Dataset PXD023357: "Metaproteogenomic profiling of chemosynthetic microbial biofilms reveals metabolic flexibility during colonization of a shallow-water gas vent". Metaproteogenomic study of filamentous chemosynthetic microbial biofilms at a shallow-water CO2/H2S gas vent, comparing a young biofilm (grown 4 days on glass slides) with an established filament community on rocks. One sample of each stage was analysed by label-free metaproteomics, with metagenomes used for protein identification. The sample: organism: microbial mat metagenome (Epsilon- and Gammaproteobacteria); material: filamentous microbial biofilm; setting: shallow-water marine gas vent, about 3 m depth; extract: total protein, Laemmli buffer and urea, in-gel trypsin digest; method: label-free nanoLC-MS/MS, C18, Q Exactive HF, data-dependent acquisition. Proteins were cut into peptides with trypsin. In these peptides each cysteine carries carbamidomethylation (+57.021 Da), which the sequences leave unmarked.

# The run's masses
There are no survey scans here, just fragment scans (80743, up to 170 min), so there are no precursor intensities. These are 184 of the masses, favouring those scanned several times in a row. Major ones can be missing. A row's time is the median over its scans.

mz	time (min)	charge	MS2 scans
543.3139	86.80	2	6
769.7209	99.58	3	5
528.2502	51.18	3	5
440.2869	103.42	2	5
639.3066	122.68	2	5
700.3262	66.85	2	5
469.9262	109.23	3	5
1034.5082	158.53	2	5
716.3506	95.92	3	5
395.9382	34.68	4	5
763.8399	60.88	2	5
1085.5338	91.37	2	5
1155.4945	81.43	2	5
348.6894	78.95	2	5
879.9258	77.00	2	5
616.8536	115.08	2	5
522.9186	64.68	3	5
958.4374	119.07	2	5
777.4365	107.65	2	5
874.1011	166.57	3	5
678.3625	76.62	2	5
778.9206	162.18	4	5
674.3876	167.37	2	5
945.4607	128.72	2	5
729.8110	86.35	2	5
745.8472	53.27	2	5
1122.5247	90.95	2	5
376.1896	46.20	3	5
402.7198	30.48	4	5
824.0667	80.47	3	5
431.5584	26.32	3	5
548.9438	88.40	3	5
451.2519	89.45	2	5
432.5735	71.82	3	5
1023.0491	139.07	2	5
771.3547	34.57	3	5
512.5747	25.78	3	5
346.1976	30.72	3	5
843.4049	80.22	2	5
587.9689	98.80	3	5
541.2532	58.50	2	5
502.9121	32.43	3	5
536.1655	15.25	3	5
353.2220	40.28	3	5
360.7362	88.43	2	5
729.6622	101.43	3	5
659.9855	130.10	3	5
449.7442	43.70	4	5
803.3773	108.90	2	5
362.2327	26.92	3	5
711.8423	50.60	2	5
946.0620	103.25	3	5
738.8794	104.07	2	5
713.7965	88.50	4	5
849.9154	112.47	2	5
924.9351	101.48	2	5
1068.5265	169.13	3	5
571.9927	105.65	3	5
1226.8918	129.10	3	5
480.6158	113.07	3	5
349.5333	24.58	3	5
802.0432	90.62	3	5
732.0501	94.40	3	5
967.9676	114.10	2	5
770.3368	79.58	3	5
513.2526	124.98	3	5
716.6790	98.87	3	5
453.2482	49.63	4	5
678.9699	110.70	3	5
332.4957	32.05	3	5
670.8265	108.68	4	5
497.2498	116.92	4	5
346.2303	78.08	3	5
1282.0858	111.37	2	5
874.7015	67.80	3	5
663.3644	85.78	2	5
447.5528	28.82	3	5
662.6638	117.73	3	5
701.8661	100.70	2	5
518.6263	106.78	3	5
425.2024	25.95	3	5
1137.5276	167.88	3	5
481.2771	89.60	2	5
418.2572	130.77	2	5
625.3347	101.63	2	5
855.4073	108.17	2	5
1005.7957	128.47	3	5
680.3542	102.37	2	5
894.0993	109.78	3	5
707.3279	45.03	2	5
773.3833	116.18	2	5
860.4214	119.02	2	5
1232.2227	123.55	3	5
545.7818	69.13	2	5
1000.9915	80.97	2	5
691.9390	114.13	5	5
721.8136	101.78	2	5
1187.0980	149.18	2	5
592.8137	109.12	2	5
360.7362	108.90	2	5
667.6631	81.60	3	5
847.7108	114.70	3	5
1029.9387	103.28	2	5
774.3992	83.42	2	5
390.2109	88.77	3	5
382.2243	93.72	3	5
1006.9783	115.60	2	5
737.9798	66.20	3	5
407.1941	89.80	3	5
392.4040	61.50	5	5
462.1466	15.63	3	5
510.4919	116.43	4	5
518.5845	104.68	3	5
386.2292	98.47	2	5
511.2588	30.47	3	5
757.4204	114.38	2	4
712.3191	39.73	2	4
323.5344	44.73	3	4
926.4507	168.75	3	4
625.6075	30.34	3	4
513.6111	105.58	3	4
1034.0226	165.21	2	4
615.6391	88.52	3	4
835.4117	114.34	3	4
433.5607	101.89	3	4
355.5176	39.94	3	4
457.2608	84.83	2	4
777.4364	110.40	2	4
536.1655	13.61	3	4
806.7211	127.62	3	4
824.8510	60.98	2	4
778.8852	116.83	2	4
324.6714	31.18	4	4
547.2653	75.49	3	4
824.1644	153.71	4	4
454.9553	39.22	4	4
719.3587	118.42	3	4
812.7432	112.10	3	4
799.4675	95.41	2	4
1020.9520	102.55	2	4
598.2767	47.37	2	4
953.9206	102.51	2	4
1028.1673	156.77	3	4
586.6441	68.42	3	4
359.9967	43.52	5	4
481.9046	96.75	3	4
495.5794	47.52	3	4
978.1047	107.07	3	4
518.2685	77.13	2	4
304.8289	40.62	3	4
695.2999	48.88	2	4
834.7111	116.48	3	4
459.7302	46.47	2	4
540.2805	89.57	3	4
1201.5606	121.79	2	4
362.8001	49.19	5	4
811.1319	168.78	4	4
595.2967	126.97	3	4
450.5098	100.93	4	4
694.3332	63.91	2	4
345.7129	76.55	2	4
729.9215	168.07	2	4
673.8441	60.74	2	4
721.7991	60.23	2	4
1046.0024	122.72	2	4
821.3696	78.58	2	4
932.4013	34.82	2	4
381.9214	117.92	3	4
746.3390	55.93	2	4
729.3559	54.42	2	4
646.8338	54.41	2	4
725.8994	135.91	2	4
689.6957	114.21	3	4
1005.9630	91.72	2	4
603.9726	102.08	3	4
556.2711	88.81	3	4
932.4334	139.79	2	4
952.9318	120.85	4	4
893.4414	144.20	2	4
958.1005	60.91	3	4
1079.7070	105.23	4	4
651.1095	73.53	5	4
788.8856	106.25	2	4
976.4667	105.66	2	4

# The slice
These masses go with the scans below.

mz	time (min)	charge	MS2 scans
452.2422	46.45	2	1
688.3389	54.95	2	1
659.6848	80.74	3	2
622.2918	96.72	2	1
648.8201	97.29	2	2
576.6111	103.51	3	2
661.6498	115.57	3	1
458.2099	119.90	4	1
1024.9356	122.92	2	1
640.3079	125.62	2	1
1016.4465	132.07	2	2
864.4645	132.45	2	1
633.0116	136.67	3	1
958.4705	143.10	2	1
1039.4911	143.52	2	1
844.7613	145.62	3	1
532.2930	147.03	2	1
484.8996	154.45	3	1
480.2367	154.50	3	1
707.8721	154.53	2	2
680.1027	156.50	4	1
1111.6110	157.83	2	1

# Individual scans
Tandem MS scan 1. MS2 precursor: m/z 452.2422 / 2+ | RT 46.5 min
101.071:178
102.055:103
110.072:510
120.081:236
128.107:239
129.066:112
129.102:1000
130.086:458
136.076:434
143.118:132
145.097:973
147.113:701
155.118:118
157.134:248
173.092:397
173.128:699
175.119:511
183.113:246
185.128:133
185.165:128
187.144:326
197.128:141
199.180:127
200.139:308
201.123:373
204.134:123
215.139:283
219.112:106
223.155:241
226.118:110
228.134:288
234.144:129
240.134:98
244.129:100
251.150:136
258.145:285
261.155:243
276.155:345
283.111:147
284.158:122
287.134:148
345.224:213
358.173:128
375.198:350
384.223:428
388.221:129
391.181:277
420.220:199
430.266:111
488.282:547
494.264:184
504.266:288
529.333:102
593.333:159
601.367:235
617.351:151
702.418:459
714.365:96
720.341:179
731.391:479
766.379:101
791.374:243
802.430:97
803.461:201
Assigned peaks: 147.113: y1 +K, 276.155: y2 +E, 391.181: y3 +D, 504.266: y4 +I, 617.351: y5 +I, 731.391: y6 +N, 802.430: y7 +A, 173.092: b2 +TA, 287.134: b3 +N, 129.102: y1-H2O, 130.086: y1-NH3, 258.145: y2-H2O, 714.365: y6-NH3, 145.097: a2, 102.055: immonium E
Match: TANIIDEK
Conf.: 99%
Other candidates: -

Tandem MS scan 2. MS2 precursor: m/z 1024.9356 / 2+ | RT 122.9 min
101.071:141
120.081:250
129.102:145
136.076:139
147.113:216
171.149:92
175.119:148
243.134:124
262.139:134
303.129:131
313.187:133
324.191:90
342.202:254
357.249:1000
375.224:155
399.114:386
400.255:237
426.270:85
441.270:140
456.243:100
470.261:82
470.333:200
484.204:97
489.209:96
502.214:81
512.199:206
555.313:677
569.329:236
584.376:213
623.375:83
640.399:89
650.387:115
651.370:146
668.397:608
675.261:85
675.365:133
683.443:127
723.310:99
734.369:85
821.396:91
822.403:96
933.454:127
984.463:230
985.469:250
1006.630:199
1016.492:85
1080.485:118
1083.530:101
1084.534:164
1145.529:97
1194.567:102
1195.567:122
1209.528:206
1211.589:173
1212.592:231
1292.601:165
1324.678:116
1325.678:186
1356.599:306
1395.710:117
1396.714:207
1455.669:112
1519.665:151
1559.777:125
Assigned peaks: 147.113: y1 +K, 262.139: y2 +D, 375.224: y3 +L, 675.365: y6 +SNV, 933.454: y8 +EE, 1080.485: y9 +M[Oxidation], 1209.528: y10 +E, 1356.599: y11 +F, 1519.665: y12 +Y, 129.102: y1-H2O, 1016.492: y9-CH4SO, 1145.529: y10-CH4SO, 1292.601: y11-CH4SO, 1455.669: y12-CH4SO, 399.114: b4-H2O, 512.199: b5-H2O, 675.261: b6-H2O, 120.081: immonium F, 136.076: immonium Y
Match: EGN[Deamidated]DLYFEM[Oxidation]EESNVLDK
Conf.: 95%
Other candidates: -

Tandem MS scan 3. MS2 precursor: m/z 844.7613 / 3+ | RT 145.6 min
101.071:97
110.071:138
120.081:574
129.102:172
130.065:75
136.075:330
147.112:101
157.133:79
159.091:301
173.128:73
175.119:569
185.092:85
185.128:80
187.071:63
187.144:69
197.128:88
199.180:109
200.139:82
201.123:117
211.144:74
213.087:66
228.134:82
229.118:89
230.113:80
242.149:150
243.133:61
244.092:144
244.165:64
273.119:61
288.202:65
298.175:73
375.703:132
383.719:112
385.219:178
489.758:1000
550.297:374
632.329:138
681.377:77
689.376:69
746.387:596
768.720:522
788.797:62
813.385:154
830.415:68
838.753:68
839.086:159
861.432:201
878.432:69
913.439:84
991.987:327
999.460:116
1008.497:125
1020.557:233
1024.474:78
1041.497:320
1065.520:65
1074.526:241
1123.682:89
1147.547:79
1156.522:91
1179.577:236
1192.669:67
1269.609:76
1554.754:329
Assigned peaks: 175.119: y1 +R, 550.297: y4 +LFD, 913.439: y7 +TFD, 1041.497: y8 +Q, 1156.522: y9 +D, 1269.609: y10 +L, 1554.754: y12 +WV, 1074.526: y18²⁺, 768.720: y19³⁺ +R, 229.118: b2 +ID, 385.219: b3 +R, 383.719: b7²⁺, 489.758: b9²⁺ +PD, 632.329: b11²⁺ +WV, 746.387: b13²⁺ +LD, 991.987: b17²⁺, 1179.577: b20²⁺ +LFD, 273.119: y2-NH3, 1024.474: y8-NH3, 1065.520: y18-H2O²⁺, 201.123: a2, 838.753: precursor-H2O³⁺, 839.086: precursor-NH3³⁺, 185.092: internal-PD-CO, 213.087: internal-PD, 230.113: internal-QT, 244.092: internal-DQ, 101.071: immonium Q, 120.081: immonium F, 159.091: immonium W
Match: IDRPGARPDWVLDQTFDLFDR
Conf.: 99%
Other candidates: -

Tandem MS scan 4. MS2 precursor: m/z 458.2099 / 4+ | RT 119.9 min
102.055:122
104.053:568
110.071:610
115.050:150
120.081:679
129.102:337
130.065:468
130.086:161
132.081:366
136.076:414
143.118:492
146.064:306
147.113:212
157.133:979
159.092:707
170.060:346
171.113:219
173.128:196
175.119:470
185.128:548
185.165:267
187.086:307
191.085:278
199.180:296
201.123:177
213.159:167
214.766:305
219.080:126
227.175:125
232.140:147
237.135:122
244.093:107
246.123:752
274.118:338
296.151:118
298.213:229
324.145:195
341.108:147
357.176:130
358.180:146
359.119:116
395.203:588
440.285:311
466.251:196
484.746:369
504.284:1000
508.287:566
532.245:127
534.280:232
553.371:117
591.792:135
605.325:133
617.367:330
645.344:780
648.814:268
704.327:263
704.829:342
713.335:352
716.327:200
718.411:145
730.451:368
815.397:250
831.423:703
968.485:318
Assigned peaks: 175.119: y1 +R, 232.140: y2 +G, 395.203: y3 +Y, 508.287: y4 +L, 645.344: y5 +H, 831.423: y6 +W, 968.485: y7 +H, 484.746: y7²⁺, 713.335: y11²⁺, 219.080: b2 +MS, 704.327: y11-H2O²⁺, 704.829: y11-NH3²⁺, 191.085: a2, 104.053: immonium M, 110.071: immonium H, 136.076: immonium Y, 159.092: immonium W
Match: MSWDNDIHWHLYGR
Conf.: 99%
Other candidates: -

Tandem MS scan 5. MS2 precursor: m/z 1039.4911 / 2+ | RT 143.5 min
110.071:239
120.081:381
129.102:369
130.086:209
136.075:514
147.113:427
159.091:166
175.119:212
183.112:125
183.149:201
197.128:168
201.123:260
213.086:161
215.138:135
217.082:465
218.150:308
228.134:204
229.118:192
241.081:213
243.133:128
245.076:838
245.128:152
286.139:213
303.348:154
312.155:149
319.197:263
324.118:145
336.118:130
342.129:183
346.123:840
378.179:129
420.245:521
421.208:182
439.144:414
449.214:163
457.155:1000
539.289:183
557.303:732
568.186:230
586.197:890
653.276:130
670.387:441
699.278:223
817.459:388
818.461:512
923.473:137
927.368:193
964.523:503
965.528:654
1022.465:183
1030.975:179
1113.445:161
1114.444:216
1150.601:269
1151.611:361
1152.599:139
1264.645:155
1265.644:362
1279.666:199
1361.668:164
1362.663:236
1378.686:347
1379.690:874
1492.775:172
Assigned peaks: none made
Match: not identified

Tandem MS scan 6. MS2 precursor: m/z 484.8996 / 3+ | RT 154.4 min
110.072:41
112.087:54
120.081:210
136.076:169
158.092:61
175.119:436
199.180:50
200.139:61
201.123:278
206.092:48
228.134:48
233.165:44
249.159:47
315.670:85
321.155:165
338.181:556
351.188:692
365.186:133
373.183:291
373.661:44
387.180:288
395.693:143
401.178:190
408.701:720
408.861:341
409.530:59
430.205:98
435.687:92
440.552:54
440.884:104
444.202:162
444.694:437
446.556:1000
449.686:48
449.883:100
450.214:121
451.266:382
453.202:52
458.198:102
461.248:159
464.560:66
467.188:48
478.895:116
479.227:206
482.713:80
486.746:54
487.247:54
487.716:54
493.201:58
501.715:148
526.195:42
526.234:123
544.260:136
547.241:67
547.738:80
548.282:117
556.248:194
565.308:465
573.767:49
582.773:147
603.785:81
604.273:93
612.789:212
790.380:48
Assigned peaks: 175.119: y1 +R, 338.181: y2 +Y, 451.266: y3 +I, 565.308: y4 +N, 482.713: y7²⁺ +FVD[Cation:Ca], 556.248: y8²⁺ +F, 612.789: y9²⁺ +L, 408.861: y9³⁺, 446.556: y10³⁺ +I, 158.092: y1-NH3, 321.155: y2-NH3, 548.282: y4-NH3, 547.241: y8-H2O²⁺, 547.738: y8-NH3²⁺, 603.785: y9-H2O²⁺, 604.273: y9-NH3²⁺, 201.123: a2, 478.895: precursor-H2O³⁺, 479.227: precursor-NH3³⁺, 112.087: immonium R-NH3, 120.081: immonium F, 136.076: immonium Y
Match: DILFFVDNIYR, carrying a calcium ion in place of two protons (+37.947 Da) at an undetermined site
Conf.: 90%
Other candidates: -

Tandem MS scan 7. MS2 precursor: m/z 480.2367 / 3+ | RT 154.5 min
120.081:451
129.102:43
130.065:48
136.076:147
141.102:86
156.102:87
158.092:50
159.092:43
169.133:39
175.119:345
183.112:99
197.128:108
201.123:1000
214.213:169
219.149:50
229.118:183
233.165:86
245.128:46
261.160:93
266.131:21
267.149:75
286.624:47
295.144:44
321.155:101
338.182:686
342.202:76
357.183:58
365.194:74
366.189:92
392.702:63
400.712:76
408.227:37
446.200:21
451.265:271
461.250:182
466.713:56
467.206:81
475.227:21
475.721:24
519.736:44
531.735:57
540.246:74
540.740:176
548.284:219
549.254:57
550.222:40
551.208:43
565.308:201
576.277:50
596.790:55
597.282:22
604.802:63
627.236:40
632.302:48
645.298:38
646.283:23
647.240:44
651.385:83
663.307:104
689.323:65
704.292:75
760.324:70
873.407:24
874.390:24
Compared with scan 6, the neutral mass is about 13.99 Da lighter. Recurring here: scan 6's y1, y2, y3 and y4. Shifted by that mass, divided by the ion's charge: scan 6's y7²⁺ to 475.721, y8²⁺ to 549.254.
Assigned peaks: 175.119: y1 +R, 338.182: y2 +Y, 451.265: y3 +I, 565.308: y4 +N, 704.292: y5 +D[Cation:Al], 475.721: y7²⁺ +FV, 549.254: y8²⁺ +F, 229.118: b2 +DI, 342.202: b3 +L, 874.390: b7, 158.092: y1-NH3, 321.155: y2-NH3, 548.284: y4-NH3, 466.713: y7-H2O²⁺, 467.206: y7-NH3²⁺, 540.246: y8-H2O²⁺, 540.740: y8-NH3²⁺, 596.790: y9-H2O²⁺, 597.282: y9-NH3²⁺, 201.123: a2, 233.165: internal-LF-CO, 261.160: internal-LF, 267.149: internal-FF-CO, 295.144: internal-FF, 408.227: internal-LFF, 120.081: immonium F, 136.076: immonium Y
Match: DILFFVDNIYR + an aluminium ion in place of three protons (+23.958 Da) (site open)
Conf.: 90%
Other candidates: -

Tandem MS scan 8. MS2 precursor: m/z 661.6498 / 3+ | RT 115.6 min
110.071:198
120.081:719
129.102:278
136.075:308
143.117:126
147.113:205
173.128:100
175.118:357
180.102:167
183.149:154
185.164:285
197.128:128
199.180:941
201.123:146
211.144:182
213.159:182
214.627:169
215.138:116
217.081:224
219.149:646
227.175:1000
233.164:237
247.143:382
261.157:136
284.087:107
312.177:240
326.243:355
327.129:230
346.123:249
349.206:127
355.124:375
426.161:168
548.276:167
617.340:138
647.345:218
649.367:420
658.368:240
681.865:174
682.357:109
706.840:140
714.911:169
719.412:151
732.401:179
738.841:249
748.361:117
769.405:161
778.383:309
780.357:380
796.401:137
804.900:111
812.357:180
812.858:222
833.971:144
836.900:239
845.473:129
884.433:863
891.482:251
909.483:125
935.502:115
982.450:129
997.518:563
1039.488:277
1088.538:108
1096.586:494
Assigned peaks: 175.118: y1 +R, 649.367: y5, 796.401: y6 +M[Oxidation], 909.483: y7 +L, 738.841: y12²⁺, 812.357: y13²⁺ +M[Oxidation], 247.143: b2 +VF, 732.401: y6-CH4SO, 778.383: y6-H2O, 891.482: y7-H2O, 706.840: y12-CH4SO²⁺, 780.357: y13-CH4SO²⁺, 219.149: a2, 110.071: immonium H, 120.081: immonium F, 136.075: immonium Y, 812.858: y13²⁺ isotope
Match: VFIM[Oxidation]DDAEHLM[Oxidation]PTYLR
Conf.: 90%
Other candidates: -

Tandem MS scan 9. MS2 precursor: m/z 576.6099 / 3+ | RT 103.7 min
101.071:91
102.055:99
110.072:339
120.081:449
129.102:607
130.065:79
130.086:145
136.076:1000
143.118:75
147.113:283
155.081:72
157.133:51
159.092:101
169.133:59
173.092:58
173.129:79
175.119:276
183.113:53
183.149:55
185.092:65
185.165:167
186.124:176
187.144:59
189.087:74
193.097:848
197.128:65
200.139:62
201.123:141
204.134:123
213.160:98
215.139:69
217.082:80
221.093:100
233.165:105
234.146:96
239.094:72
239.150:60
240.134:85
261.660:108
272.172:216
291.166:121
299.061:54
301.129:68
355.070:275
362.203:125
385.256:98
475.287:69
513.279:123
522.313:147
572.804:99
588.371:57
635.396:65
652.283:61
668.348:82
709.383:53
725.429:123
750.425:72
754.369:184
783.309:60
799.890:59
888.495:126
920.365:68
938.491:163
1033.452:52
Assigned peaks: 147.113: y1 +K, 204.134: y2 +G, 291.166: y3 +S, 362.203: y4 +A, 475.287: y5 +L, 588.371: y6 +L, 725.429: y7 +H, 888.495: y8 +Y, 513.279: y9²⁺ +H, 668.348: y11²⁺ +FY, 754.369: y13²⁺ +GD, 221.093: b2 +GY, 129.102: y1-H2O, 130.086: y1-NH3, 186.124: y2-H2O, 173.092: y4-NH3²⁺, 193.097: a2, 301.129: internal-YH, 110.072: immonium H, 120.081: immonium F, 136.076: immonium Y
Match: GYGDFYHYHLLASGK
Conf.: 99%
Other candidates: -

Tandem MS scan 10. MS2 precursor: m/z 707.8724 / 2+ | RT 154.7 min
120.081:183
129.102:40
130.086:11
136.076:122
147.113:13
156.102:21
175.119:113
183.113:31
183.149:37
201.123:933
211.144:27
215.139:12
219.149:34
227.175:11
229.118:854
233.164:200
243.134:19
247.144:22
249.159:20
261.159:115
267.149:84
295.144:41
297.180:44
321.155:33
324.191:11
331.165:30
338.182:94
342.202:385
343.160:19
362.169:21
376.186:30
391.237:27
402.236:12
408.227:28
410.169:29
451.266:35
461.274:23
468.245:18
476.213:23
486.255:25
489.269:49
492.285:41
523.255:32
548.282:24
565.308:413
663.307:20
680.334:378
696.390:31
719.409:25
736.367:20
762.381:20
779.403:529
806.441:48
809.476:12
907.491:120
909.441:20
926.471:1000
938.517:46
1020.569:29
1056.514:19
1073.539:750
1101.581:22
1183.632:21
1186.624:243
Compared with scan 7, this peptide measures about 23.96 Da lighter. Recurring here: that scan's b2, b3, y1, y2, y3 and y4. Moved by the same mass: scan 7's y5 to 680.334.
Assigned peaks: 175.119: y1 +R, 338.182: y2 +Y, 451.266: y3 +I, 565.308: y4 +N, 680.334: y5 +D, 779.403: y6 +V, 926.471: y7 +F, 1073.539: y8 +F, 1186.624: y9 +L, 229.118: b2 +DI, 342.202: b3 +L, 489.269: b4 +F, 321.155: y2-NH3, 548.282: y4-NH3, 663.307: y5-NH3, 762.381: y6-NH3, 909.441: y7-NH3, 1056.514: y8-NH3, 324.191: b3-H2O, 201.123: a2, 461.274: a4, 219.149: internal-FV-CO, 227.175: internal-IL, 233.164: internal-LF-CO, 247.144: internal-FV, 261.159: internal-LF, 267.149: internal-FF-CO, 295.144: internal-FF, 343.160: internal-DNI, 362.169: internal-FVD, 408.227: internal-LFF, 476.213: internal-FVDN, 120.081: immonium F, 136.076: immonium Y
Match: DILFFVDNIYR
Conf.: 99%
Other candidates: -

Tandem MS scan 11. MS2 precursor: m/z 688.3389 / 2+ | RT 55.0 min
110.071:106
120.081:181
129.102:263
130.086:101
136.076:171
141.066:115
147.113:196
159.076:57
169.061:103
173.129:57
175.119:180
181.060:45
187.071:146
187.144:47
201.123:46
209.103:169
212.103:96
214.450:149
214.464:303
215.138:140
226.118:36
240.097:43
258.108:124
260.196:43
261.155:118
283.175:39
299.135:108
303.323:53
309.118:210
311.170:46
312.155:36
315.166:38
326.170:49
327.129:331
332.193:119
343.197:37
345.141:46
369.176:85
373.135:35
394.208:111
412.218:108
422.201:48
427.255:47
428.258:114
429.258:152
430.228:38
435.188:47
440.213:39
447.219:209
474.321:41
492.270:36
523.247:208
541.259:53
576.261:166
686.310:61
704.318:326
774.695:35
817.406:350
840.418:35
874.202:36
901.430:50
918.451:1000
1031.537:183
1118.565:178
Assigned peaks: 147.113: y1 +K, 261.155: y2 +N, 332.193: y3 +A, 447.219: y4 +D, 576.261: y5 +E, 704.318: y6 +Q, 817.406: y7 +I, 918.451: y8 +T, 1031.537: y9 +I, 1118.565: y10 +S, 187.071: b2 +EG, 258.108: b3 +A, 345.141: b4 +S, 129.102: y1-H2O, 130.086: y1-NH3, 315.166: y3-NH3, 686.310: y6-H2O, 901.430: y8-NH3, 169.061: b2-H2O, 240.097: b3-H2O, 327.129: b4-H2O, 440.213: b5-H2O, 541.259: b6-H2O, 159.076: a2, 173.129: internal-SI-CO, 187.144: internal-IT-CO, 201.123: internal-SI, 215.138: internal-IT, 343.197: internal-TIQ, 373.135: internal-QED
Match: EGASITIQEDANK
Conf.: 99%
Other candidates: -

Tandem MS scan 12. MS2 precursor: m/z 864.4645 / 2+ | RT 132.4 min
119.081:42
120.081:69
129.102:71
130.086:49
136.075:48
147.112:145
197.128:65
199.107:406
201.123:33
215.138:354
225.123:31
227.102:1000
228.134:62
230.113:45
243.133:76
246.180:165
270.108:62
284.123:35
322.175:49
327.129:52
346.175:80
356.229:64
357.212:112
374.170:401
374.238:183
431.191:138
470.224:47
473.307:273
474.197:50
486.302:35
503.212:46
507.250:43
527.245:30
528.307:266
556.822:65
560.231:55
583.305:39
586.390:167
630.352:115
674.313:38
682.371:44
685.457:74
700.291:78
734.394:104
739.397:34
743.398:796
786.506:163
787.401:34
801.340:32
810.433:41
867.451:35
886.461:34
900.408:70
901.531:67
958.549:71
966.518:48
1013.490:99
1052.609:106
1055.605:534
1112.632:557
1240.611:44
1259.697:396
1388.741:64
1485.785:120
Assigned peaks: none made
Match: unknown

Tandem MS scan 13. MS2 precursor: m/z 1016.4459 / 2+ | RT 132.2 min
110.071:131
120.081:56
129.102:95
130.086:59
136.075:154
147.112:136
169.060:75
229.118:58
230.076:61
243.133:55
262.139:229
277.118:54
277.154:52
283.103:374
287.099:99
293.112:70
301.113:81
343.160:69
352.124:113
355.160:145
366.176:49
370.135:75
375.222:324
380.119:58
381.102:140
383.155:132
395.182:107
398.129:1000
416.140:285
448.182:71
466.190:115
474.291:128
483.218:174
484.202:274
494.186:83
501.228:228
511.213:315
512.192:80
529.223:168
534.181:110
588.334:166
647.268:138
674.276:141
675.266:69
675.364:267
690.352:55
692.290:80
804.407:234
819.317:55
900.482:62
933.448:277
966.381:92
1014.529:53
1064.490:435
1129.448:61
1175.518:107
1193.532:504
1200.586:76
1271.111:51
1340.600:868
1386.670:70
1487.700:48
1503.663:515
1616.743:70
Relative to scan 2, the neutral mass is about 16.98 Da lighter. Recurring here: scan 2's y1, y2, y3, y6 and y8.
Assigned peaks: 147.112: y1 +K, 262.139: y2 +D, 375.222: y3 +L, 474.291: y4 +V, 588.334: y5 +N, 675.364: y6 +S, 804.407: y7 +E, 933.448: y8 +E, 1064.490: y9 +M, 1193.532: y10 +E, 1340.600: y11 +F, 1503.663: y12 +Y, 1616.743: y13 +L, 301.113: b3 +EGN, 416.140: b4 +D, 529.223: b5 +L, 692.290: b6 +Y, 129.102: y1-H2O, 130.086: y1-NH3, 1175.518: y10-H2O, 169.060: b2-H2O, 283.103: b3-H2O, 398.129: b4-H2O, 511.213: b5-H2O, 512.192: b5-NH3, 674.276: b6-H2O, 675.266: b6-NH3, 501.228: a5, 229.118: internal-DL, 230.076: internal-ND, 277.118: internal-FE, 277.154: internal-LY, 287.099: internal-GND, 343.160: internal-NDL, 120.081: immonium F, 136.075: immonium Y
Match: EGNDLYFEMEESNVLDK
Conf.: 99%
Other candidates: -

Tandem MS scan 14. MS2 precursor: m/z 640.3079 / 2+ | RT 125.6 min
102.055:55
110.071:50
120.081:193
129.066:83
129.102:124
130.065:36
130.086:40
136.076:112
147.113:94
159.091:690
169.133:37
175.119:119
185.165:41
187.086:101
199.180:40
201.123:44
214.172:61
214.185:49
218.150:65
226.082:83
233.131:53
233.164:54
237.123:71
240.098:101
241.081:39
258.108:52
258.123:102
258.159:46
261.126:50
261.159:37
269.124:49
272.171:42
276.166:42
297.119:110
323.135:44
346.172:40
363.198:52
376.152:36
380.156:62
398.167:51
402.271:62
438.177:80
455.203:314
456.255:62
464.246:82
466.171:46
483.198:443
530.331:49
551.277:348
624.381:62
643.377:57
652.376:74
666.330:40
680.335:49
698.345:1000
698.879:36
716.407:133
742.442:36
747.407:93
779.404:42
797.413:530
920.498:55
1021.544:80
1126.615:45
Assigned peaks: 175.119: y1 +R, 276.166: y2 +T, 363.198: y3 +S, 464.246: y4 +T, 551.277: y5 +S, 698.345: y6 +F, 797.413: y7 +V, 226.082: b2 +[Gln->pyro-Glu]-QN, 297.119: b3 +A, 483.198: b4 +W, 258.159: y2-H2O, 346.172: y3-NH3, 680.335: y6-H2O, 779.404: y7-H2O, 466.171: b4-NH3, 269.124: a3, 455.203: a4, 258.123: internal-AW, 120.081: immonium F, 159.091: immonium W
Match: [Gln->pyro-Glu]-QNAWVFSTSTR
Conf.: 99%
Other candidates: -

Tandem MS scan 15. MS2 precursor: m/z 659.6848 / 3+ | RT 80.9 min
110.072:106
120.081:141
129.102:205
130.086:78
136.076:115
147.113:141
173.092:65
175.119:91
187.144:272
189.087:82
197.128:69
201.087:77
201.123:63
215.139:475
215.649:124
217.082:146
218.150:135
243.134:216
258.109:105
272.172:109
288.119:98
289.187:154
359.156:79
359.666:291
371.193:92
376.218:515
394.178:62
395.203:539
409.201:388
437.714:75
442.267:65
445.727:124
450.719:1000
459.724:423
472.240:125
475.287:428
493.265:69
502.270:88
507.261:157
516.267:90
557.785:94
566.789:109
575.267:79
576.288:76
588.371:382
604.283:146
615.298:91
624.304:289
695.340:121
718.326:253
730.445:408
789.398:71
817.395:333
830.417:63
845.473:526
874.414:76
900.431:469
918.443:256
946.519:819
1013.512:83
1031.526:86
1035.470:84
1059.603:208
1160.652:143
Assigned peaks: 147.113: y1 +K, 218.150: y2 +A, 289.187: y3 +A, 376.218: y4 +S, 475.287: y5 +V, 588.371: y6 +L, 730.445: y8 +AA, 845.473: y9 +D, 946.519: y10 +T, 1059.603: y11 +I, 1160.652: y12 +T, 243.134: b2 +LE, 604.283: b5 +SHH, 718.326: b6 +N, 359.666: b6²⁺, 817.395: b7 +V, 409.201: b7²⁺, 918.443: b8 +T, 459.724: b8²⁺, 1031.526: b9 +I, 516.267: b9²⁺, 566.789: b10²⁺ +T, 624.304: b11²⁺ +D, 695.340: b13²⁺ +AA, 129.102: y1-H2O, 130.086: y1-NH3, 201.123: y2-NH3, 900.431: b8-H2O, 450.719: b8-H2O²⁺, 1013.512: b9-H2O, 507.261: b9-H2O²⁺, 557.785: b10-H2O²⁺, 615.298: b11-H2O²⁺, 215.139: a2, 576.288: a5, 789.398: a7, 189.087: internal-ES-CO, 217.082: internal-ES, 258.109: internal-DAA, 288.119: internal-TDA, 359.156: internal-TDAA, 371.193: internal-DAAL, 110.072: immonium H
Match: LESHHNVTITDAALVSAAK
Conf.: 99%
Other candidates: -

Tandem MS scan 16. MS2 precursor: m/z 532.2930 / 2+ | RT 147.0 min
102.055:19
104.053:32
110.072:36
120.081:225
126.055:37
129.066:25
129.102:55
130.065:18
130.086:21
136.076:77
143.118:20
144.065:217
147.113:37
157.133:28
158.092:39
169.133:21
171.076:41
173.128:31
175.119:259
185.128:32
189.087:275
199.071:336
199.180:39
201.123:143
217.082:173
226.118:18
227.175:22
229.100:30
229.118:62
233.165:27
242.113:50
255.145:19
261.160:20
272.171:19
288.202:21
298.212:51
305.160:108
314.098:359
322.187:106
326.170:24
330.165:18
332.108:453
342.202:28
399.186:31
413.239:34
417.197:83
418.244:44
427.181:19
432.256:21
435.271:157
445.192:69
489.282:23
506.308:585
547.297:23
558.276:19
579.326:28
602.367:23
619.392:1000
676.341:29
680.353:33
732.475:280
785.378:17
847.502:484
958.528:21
Assigned peaks: none made
Match: no confident match

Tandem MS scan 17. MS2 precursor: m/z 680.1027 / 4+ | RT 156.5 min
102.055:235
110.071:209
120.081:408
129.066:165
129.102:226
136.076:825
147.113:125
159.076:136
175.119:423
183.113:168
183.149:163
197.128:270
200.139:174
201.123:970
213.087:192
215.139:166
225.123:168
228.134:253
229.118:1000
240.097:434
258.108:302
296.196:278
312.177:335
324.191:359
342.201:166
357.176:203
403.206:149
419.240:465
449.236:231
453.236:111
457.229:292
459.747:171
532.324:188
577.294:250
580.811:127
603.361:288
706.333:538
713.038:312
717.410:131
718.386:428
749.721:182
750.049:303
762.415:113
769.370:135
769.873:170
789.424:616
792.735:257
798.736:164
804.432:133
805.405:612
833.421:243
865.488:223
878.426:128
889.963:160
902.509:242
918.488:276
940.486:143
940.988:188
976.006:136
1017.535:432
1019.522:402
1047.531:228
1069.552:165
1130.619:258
Assigned peaks: 175.119: y1 +R, 312.177: y2 +H, 449.236: y3 +H, 577.294: y4 +Q, 706.333: y5 +E, 805.405: y6 +V, 403.206: y6²⁺, 918.488: y7 +I, 459.747: y7²⁺, 1047.531: y8 +E, 580.811: y9²⁺ +I, 769.370: y12²⁺ +DFD, 833.421: y13²⁺ +K, 889.963: y14²⁺ +L, 940.486: y15²⁺ +T, 976.006: y16²⁺ +A, 1019.522: y17²⁺ +S, 713.038: y18³⁺ +V, 798.736: y20³⁺ +EQ, 225.123: b2 +[Gln->pyro-Glu]-QL, 324.191: b3 +V, 453.236: b4 +E, 197.128: a2, 296.196: a3, 342.201: internal-LVE, 357.176: internal-VEQ, 102.055: immonium E, 110.071: immonium H, 120.081: immonium F, 769.873: y12²⁺ isotope, 940.988: y15²⁺ isotope
Match: [Gln->pyro-Glu]-QLVEQVSATLKDFDIEIVEQHHR
Conf.: 99%
Other candidates: -

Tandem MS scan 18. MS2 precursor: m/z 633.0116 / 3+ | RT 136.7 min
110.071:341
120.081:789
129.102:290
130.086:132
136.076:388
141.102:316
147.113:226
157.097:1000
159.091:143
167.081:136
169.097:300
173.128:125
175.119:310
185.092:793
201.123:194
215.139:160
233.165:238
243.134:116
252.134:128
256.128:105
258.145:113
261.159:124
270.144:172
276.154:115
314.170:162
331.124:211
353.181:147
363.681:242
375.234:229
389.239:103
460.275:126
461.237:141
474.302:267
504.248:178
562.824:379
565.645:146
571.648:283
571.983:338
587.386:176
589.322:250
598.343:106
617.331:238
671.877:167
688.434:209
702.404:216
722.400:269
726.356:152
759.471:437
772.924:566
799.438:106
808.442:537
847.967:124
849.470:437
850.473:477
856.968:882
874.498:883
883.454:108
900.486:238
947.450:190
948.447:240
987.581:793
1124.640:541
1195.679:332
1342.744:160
Assigned peaks: 175.119: y1 +R, 375.234: y3 +LS, 474.302: y4 +V, 587.386: y5 +L, 688.434: y6 +T, 759.471: y7 +A, 874.498: y8 +D, 987.581: y9 +L, 1124.640: y10 +H, 562.824: y10²⁺, 1195.679: y11 +A, 598.343: y11²⁺, 1342.744: y12 +F, 671.877: y12²⁺, 722.400: y13²⁺ +T, 772.924: y14²⁺ +T, 808.442: y15²⁺ +A, 856.968: y16²⁺ +P, 571.648: y16³⁺, 900.486: y17²⁺ +S, 185.092: b2 +PS, 353.181: b4 +PA, 799.438: y15-H2O²⁺, 847.967: y16-H2O²⁺, 167.081: b2-H2O, 157.097: a2, 141.102: internal-PA-CO, 169.097: internal-PA, 173.128: internal-LS-CO, 201.123: internal-LS, 215.139: internal-TL, 252.134: internal-PAT-H2O, 256.128: internal-SPA, 270.144: internal-PAT, 110.071: immonium H, 120.081: immonium F, 571.983: y16³⁺ isotope
Match: PSPATTFAHLDATLVLSR
Conf.: 99%
Other candidates: -

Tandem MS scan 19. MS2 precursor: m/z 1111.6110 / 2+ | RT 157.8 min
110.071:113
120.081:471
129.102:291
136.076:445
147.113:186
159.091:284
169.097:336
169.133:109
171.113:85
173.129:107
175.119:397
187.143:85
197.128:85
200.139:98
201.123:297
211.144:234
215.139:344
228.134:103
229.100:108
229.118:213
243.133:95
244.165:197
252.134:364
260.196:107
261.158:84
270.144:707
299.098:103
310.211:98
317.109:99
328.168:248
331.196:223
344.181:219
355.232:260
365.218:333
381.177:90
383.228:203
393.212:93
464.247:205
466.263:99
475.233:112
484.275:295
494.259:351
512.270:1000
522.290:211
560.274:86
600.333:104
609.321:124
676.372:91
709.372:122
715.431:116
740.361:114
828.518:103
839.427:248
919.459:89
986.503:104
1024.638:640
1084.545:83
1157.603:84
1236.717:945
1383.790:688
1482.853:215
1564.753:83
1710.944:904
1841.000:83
Assigned peaks: 147.113: y1 +K, 244.165: y2 +P, 715.431: y7, 828.518: y8 +I, 1024.638: y10 +PV, 1236.717: y12 +PD, 1383.790: y13 +F, 1482.853: y14 +V, 1710.944: y16 +PM, 169.097: b2 +PA, 270.144: b3 +T, 383.228: b4 +L, 512.270: b5 +E, 609.321: b6 +P, 740.361: b7 +M, 839.427: b8 +V, 986.503: b9 +F, 129.102: y1-H2O, 252.134: b3-H2O, 365.218: b4-H2O, 494.259: b5-H2O, 355.232: a4, 484.275: a5, 169.133: internal-PV-CO, 171.113: internal-AV, 173.129: internal-IS-CO, 187.143: internal-TL-CO, 197.128: internal-PV, 201.123: internal-IS, 215.139: internal-TL, 229.100: internal-PM, 243.133: internal-LE, 310.211: internal-PVI, 328.168: internal-PMV, 344.181: internal-TLE, 475.233: internal-PMVF, 522.290: internal-PDPVI, 120.081: immonium F
Match: PATLEPMVFPDPVISIAVTPK
Conf.: 99%
Other candidates: -

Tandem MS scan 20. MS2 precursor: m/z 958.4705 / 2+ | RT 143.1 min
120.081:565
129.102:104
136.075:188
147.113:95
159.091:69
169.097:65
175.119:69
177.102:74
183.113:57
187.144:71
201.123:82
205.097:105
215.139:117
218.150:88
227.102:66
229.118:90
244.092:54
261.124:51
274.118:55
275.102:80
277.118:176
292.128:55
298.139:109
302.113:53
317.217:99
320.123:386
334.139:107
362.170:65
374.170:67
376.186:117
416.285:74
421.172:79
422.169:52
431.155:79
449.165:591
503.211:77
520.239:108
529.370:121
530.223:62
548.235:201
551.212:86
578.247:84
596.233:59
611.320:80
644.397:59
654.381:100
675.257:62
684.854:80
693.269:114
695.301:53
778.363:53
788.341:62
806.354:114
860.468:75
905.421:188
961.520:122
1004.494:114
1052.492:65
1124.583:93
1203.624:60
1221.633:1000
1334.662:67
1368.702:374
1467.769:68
Assigned peaks: 147.113: y1 +K, 218.150: y2 +A, 317.217: y3 +V, 416.285: y4 +V, 529.370: y5 +L, 644.397: y6 +D, 860.468: y8 +TD, 961.520: y9 +T, 1124.583: y10 +Y, 1221.633: y11 +P, 611.320: y11²⁺, 1368.702: y12 +F, 684.854: y12²⁺, 1467.769: y13 +V, 320.123: b3 +DGF, 449.165: b4 +E, 548.235: b5 +V, 695.301: b6 +F, 129.102: y1-H2O, 201.123: y2-NH3, 1203.624: y11-H2O, 302.113: b3-H2O, 431.155: b4-H2O, 530.223: b5-H2O, 292.128: a3, 421.172: a4, 520.239: a5, 177.102: internal-GF-CO, 205.097: internal-GF, 229.118: internal-EV, 261.124: internal-PY, 277.118: internal-FE, 334.139: internal-GFE, 362.170: internal-PYT, 376.186: internal-FEV, 578.247: internal-PYTTD, 693.269: internal-PYTTDD, 120.081: immonium F, 136.075: immonium Y
Match: DGFEVFPYTTDDLVVAK
Conf.: 99%
Other candidates: -

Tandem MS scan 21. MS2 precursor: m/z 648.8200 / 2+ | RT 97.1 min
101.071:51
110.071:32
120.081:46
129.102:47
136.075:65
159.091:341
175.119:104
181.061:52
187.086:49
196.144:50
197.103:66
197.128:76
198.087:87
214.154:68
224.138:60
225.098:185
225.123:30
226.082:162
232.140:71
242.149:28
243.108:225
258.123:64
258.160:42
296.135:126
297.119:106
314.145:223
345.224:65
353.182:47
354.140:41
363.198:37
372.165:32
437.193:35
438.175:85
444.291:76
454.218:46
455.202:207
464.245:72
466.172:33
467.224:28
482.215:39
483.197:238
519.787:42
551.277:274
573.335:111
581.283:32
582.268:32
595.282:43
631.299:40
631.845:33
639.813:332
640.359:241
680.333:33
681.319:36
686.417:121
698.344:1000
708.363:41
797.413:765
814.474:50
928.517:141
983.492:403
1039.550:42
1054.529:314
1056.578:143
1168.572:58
Against scan 14, the neutral mass is about 17.02 Da heavier. Recurring here: scan 14's y1, y3, y4, y5, y6 and y7. Moved by the same mass: that scan's b2 to 243.108, b3 to 314.145.
Assigned peaks: 175.119: y1 +R, 363.198: y3 +ST, 464.245: y4 +T, 551.277: y5 +S, 698.344: y6 +F, 797.413: y7 +V, 983.492: y8 +W, 1054.529: y9 +A, 1168.572: y10 +N, 243.108: b2 +QN, 314.145: b3 +A, 680.333: y6-H2O, 681.319: y6-NH3, 225.098: b2-H2O, 226.082: b2-NH3, 296.135: b3-H2O, 297.119: b3-NH3, 482.215: b4-H2O, 483.197: b4-NH3, 581.283: b5-H2O, 582.268: b5-NH3, 101.071: a1, 639.813: precursor-H2O²⁺, 258.123: internal-AW, 372.165: internal-NAW, 120.081: immonium F, 159.091: immonium W
Match: QNAWVFSTSTR
Conf.: 99%
Other candidates: -

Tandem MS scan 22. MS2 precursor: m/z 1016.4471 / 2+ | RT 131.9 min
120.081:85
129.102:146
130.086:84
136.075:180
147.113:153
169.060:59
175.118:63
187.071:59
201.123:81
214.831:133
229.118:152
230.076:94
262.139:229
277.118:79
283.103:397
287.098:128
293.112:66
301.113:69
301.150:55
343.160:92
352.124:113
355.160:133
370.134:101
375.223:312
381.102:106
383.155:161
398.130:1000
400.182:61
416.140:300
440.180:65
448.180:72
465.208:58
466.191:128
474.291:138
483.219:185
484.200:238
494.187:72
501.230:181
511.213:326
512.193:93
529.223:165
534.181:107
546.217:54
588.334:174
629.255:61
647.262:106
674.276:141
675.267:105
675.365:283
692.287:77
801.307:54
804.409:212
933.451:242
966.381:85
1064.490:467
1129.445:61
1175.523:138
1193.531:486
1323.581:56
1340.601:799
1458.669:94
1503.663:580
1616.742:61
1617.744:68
Same precursor as scan 13 and at about the same time. Recurring here: scan 13's y6, y7, y8, y9, y10, y11, y12 and y13.
Assigned peaks: 147.113: y1 +K, 262.139: y2 +D, 375.223: y3 +L, 474.291: y4 +V, 588.334: y5 +N, 675.365: y6 +S, 804.409: y7 +E, 933.451: y8 +E, 1064.490: y9 +M, 1193.531: y10 +E, 1340.601: y11 +F, 1503.663: y12 +Y, 1616.742: y13 +L, 187.071: b2 +EG, 301.113: b3 +N, 416.140: b4 +D, 529.223: b5 +L, 692.287: b6 +Y, 129.102: y1-H2O, 130.086: y1-NH3, 1175.523: y10-H2O, 1323.581: y11-NH3, 169.060: b2-H2O, 283.103: b3-H2O, 398.130: b4-H2O, 511.213: b5-H2O, 512.193: b5-NH3, 674.276: b6-H2O, 501.230: a5, 201.123: internal-DL-CO, 229.118: internal-DL, 230.076: internal-ND, 277.118: internal-FE, 287.098: internal-GND, 301.150: internal-SNV, 343.160: internal-NDL, 400.182: internal-GNDL, 440.180: internal-YFE, 120.081: immonium F, 136.075: immonium Y, 1617.744: y13 isotope
Match: EGNDLYFEMEESNVLDK
Conf.: 99%
Other candidates: -

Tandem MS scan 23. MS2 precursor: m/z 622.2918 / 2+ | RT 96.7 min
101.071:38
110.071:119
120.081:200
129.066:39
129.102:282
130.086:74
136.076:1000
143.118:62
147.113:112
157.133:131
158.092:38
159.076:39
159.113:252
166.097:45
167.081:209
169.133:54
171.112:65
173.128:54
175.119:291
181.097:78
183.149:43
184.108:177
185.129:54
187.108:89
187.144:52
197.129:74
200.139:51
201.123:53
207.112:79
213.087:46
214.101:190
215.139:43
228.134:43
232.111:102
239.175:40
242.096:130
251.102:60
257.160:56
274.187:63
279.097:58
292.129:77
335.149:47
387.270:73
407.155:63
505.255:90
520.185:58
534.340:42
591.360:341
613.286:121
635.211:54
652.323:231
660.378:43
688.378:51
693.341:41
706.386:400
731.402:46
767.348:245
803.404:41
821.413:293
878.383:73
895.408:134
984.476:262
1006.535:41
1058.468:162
Assigned peaks: 175.119: y1 +R, 274.187: y2 +V, 387.270: y3 +I, 534.340: y4 +F, 591.360: y5 +G, 706.386: y6 +N[Deamidated], 821.413: y7 +D, 984.476: y8 +Y, 158.092: y1-NH3, 257.160: y2-NH3, 803.404: y7-H2O, 242.096: b2-H2O, 520.185: b4-H2O, 635.211: b5-H2O, 101.071: a1, 232.111: a2, 613.286: precursor-H2O²⁺, 251.102: internal-YD-CO, 279.097: internal-YD, 120.081: immonium F, 136.076: immonium Y
Match: QMYDN[Deamidated]GFIVR
Conf.: 99%
Other candidates: -

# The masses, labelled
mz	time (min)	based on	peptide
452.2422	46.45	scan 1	TANIIDEK
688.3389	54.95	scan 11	EGASITIQEDANK
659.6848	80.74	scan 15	LESHHNVTITDAALVSAAK
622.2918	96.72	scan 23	QMYDN[Deamidated]GFIVR
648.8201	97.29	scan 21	QNAWVFSTSTR
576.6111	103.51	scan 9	GYGDFYHYHLLASGK
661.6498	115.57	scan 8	VFIM[Oxidation]DDAEHLM[Oxidation]PTYLR
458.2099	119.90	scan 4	MSWDNDIHWHLYGR
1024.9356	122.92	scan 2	EGN[Deamidated]DLYFEM[Oxidation]EESNVLDK
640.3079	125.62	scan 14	[Gln->pyro-Glu]-QNAWVFSTSTR
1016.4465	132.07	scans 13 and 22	EGNDLYFEMEESNVLDK
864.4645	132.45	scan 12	unknown
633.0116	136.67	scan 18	PSPATTFAHLDATLVLSR
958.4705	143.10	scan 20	DGFEVFPYTTDDLVVAK
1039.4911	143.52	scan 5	unknown
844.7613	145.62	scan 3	IDRPGARPDWVLDQTFDLFDR
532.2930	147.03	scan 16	unknown
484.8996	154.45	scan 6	DILFFVDNIYR and a calcium ion in place of two protons (+37.947 Da), position not fixed by the fragments
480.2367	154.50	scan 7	DILFFVDNIYR and an aluminium ion in place of three protons (+23.958 Da), position not fixed by the fragments
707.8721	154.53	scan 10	DILFFVDNIYR
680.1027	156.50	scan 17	[Gln->pyro-Glu]-QLVEQVSATLKDFDIEIVEQHHR
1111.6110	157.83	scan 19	PATLEPMVFPDPVISIAVTPK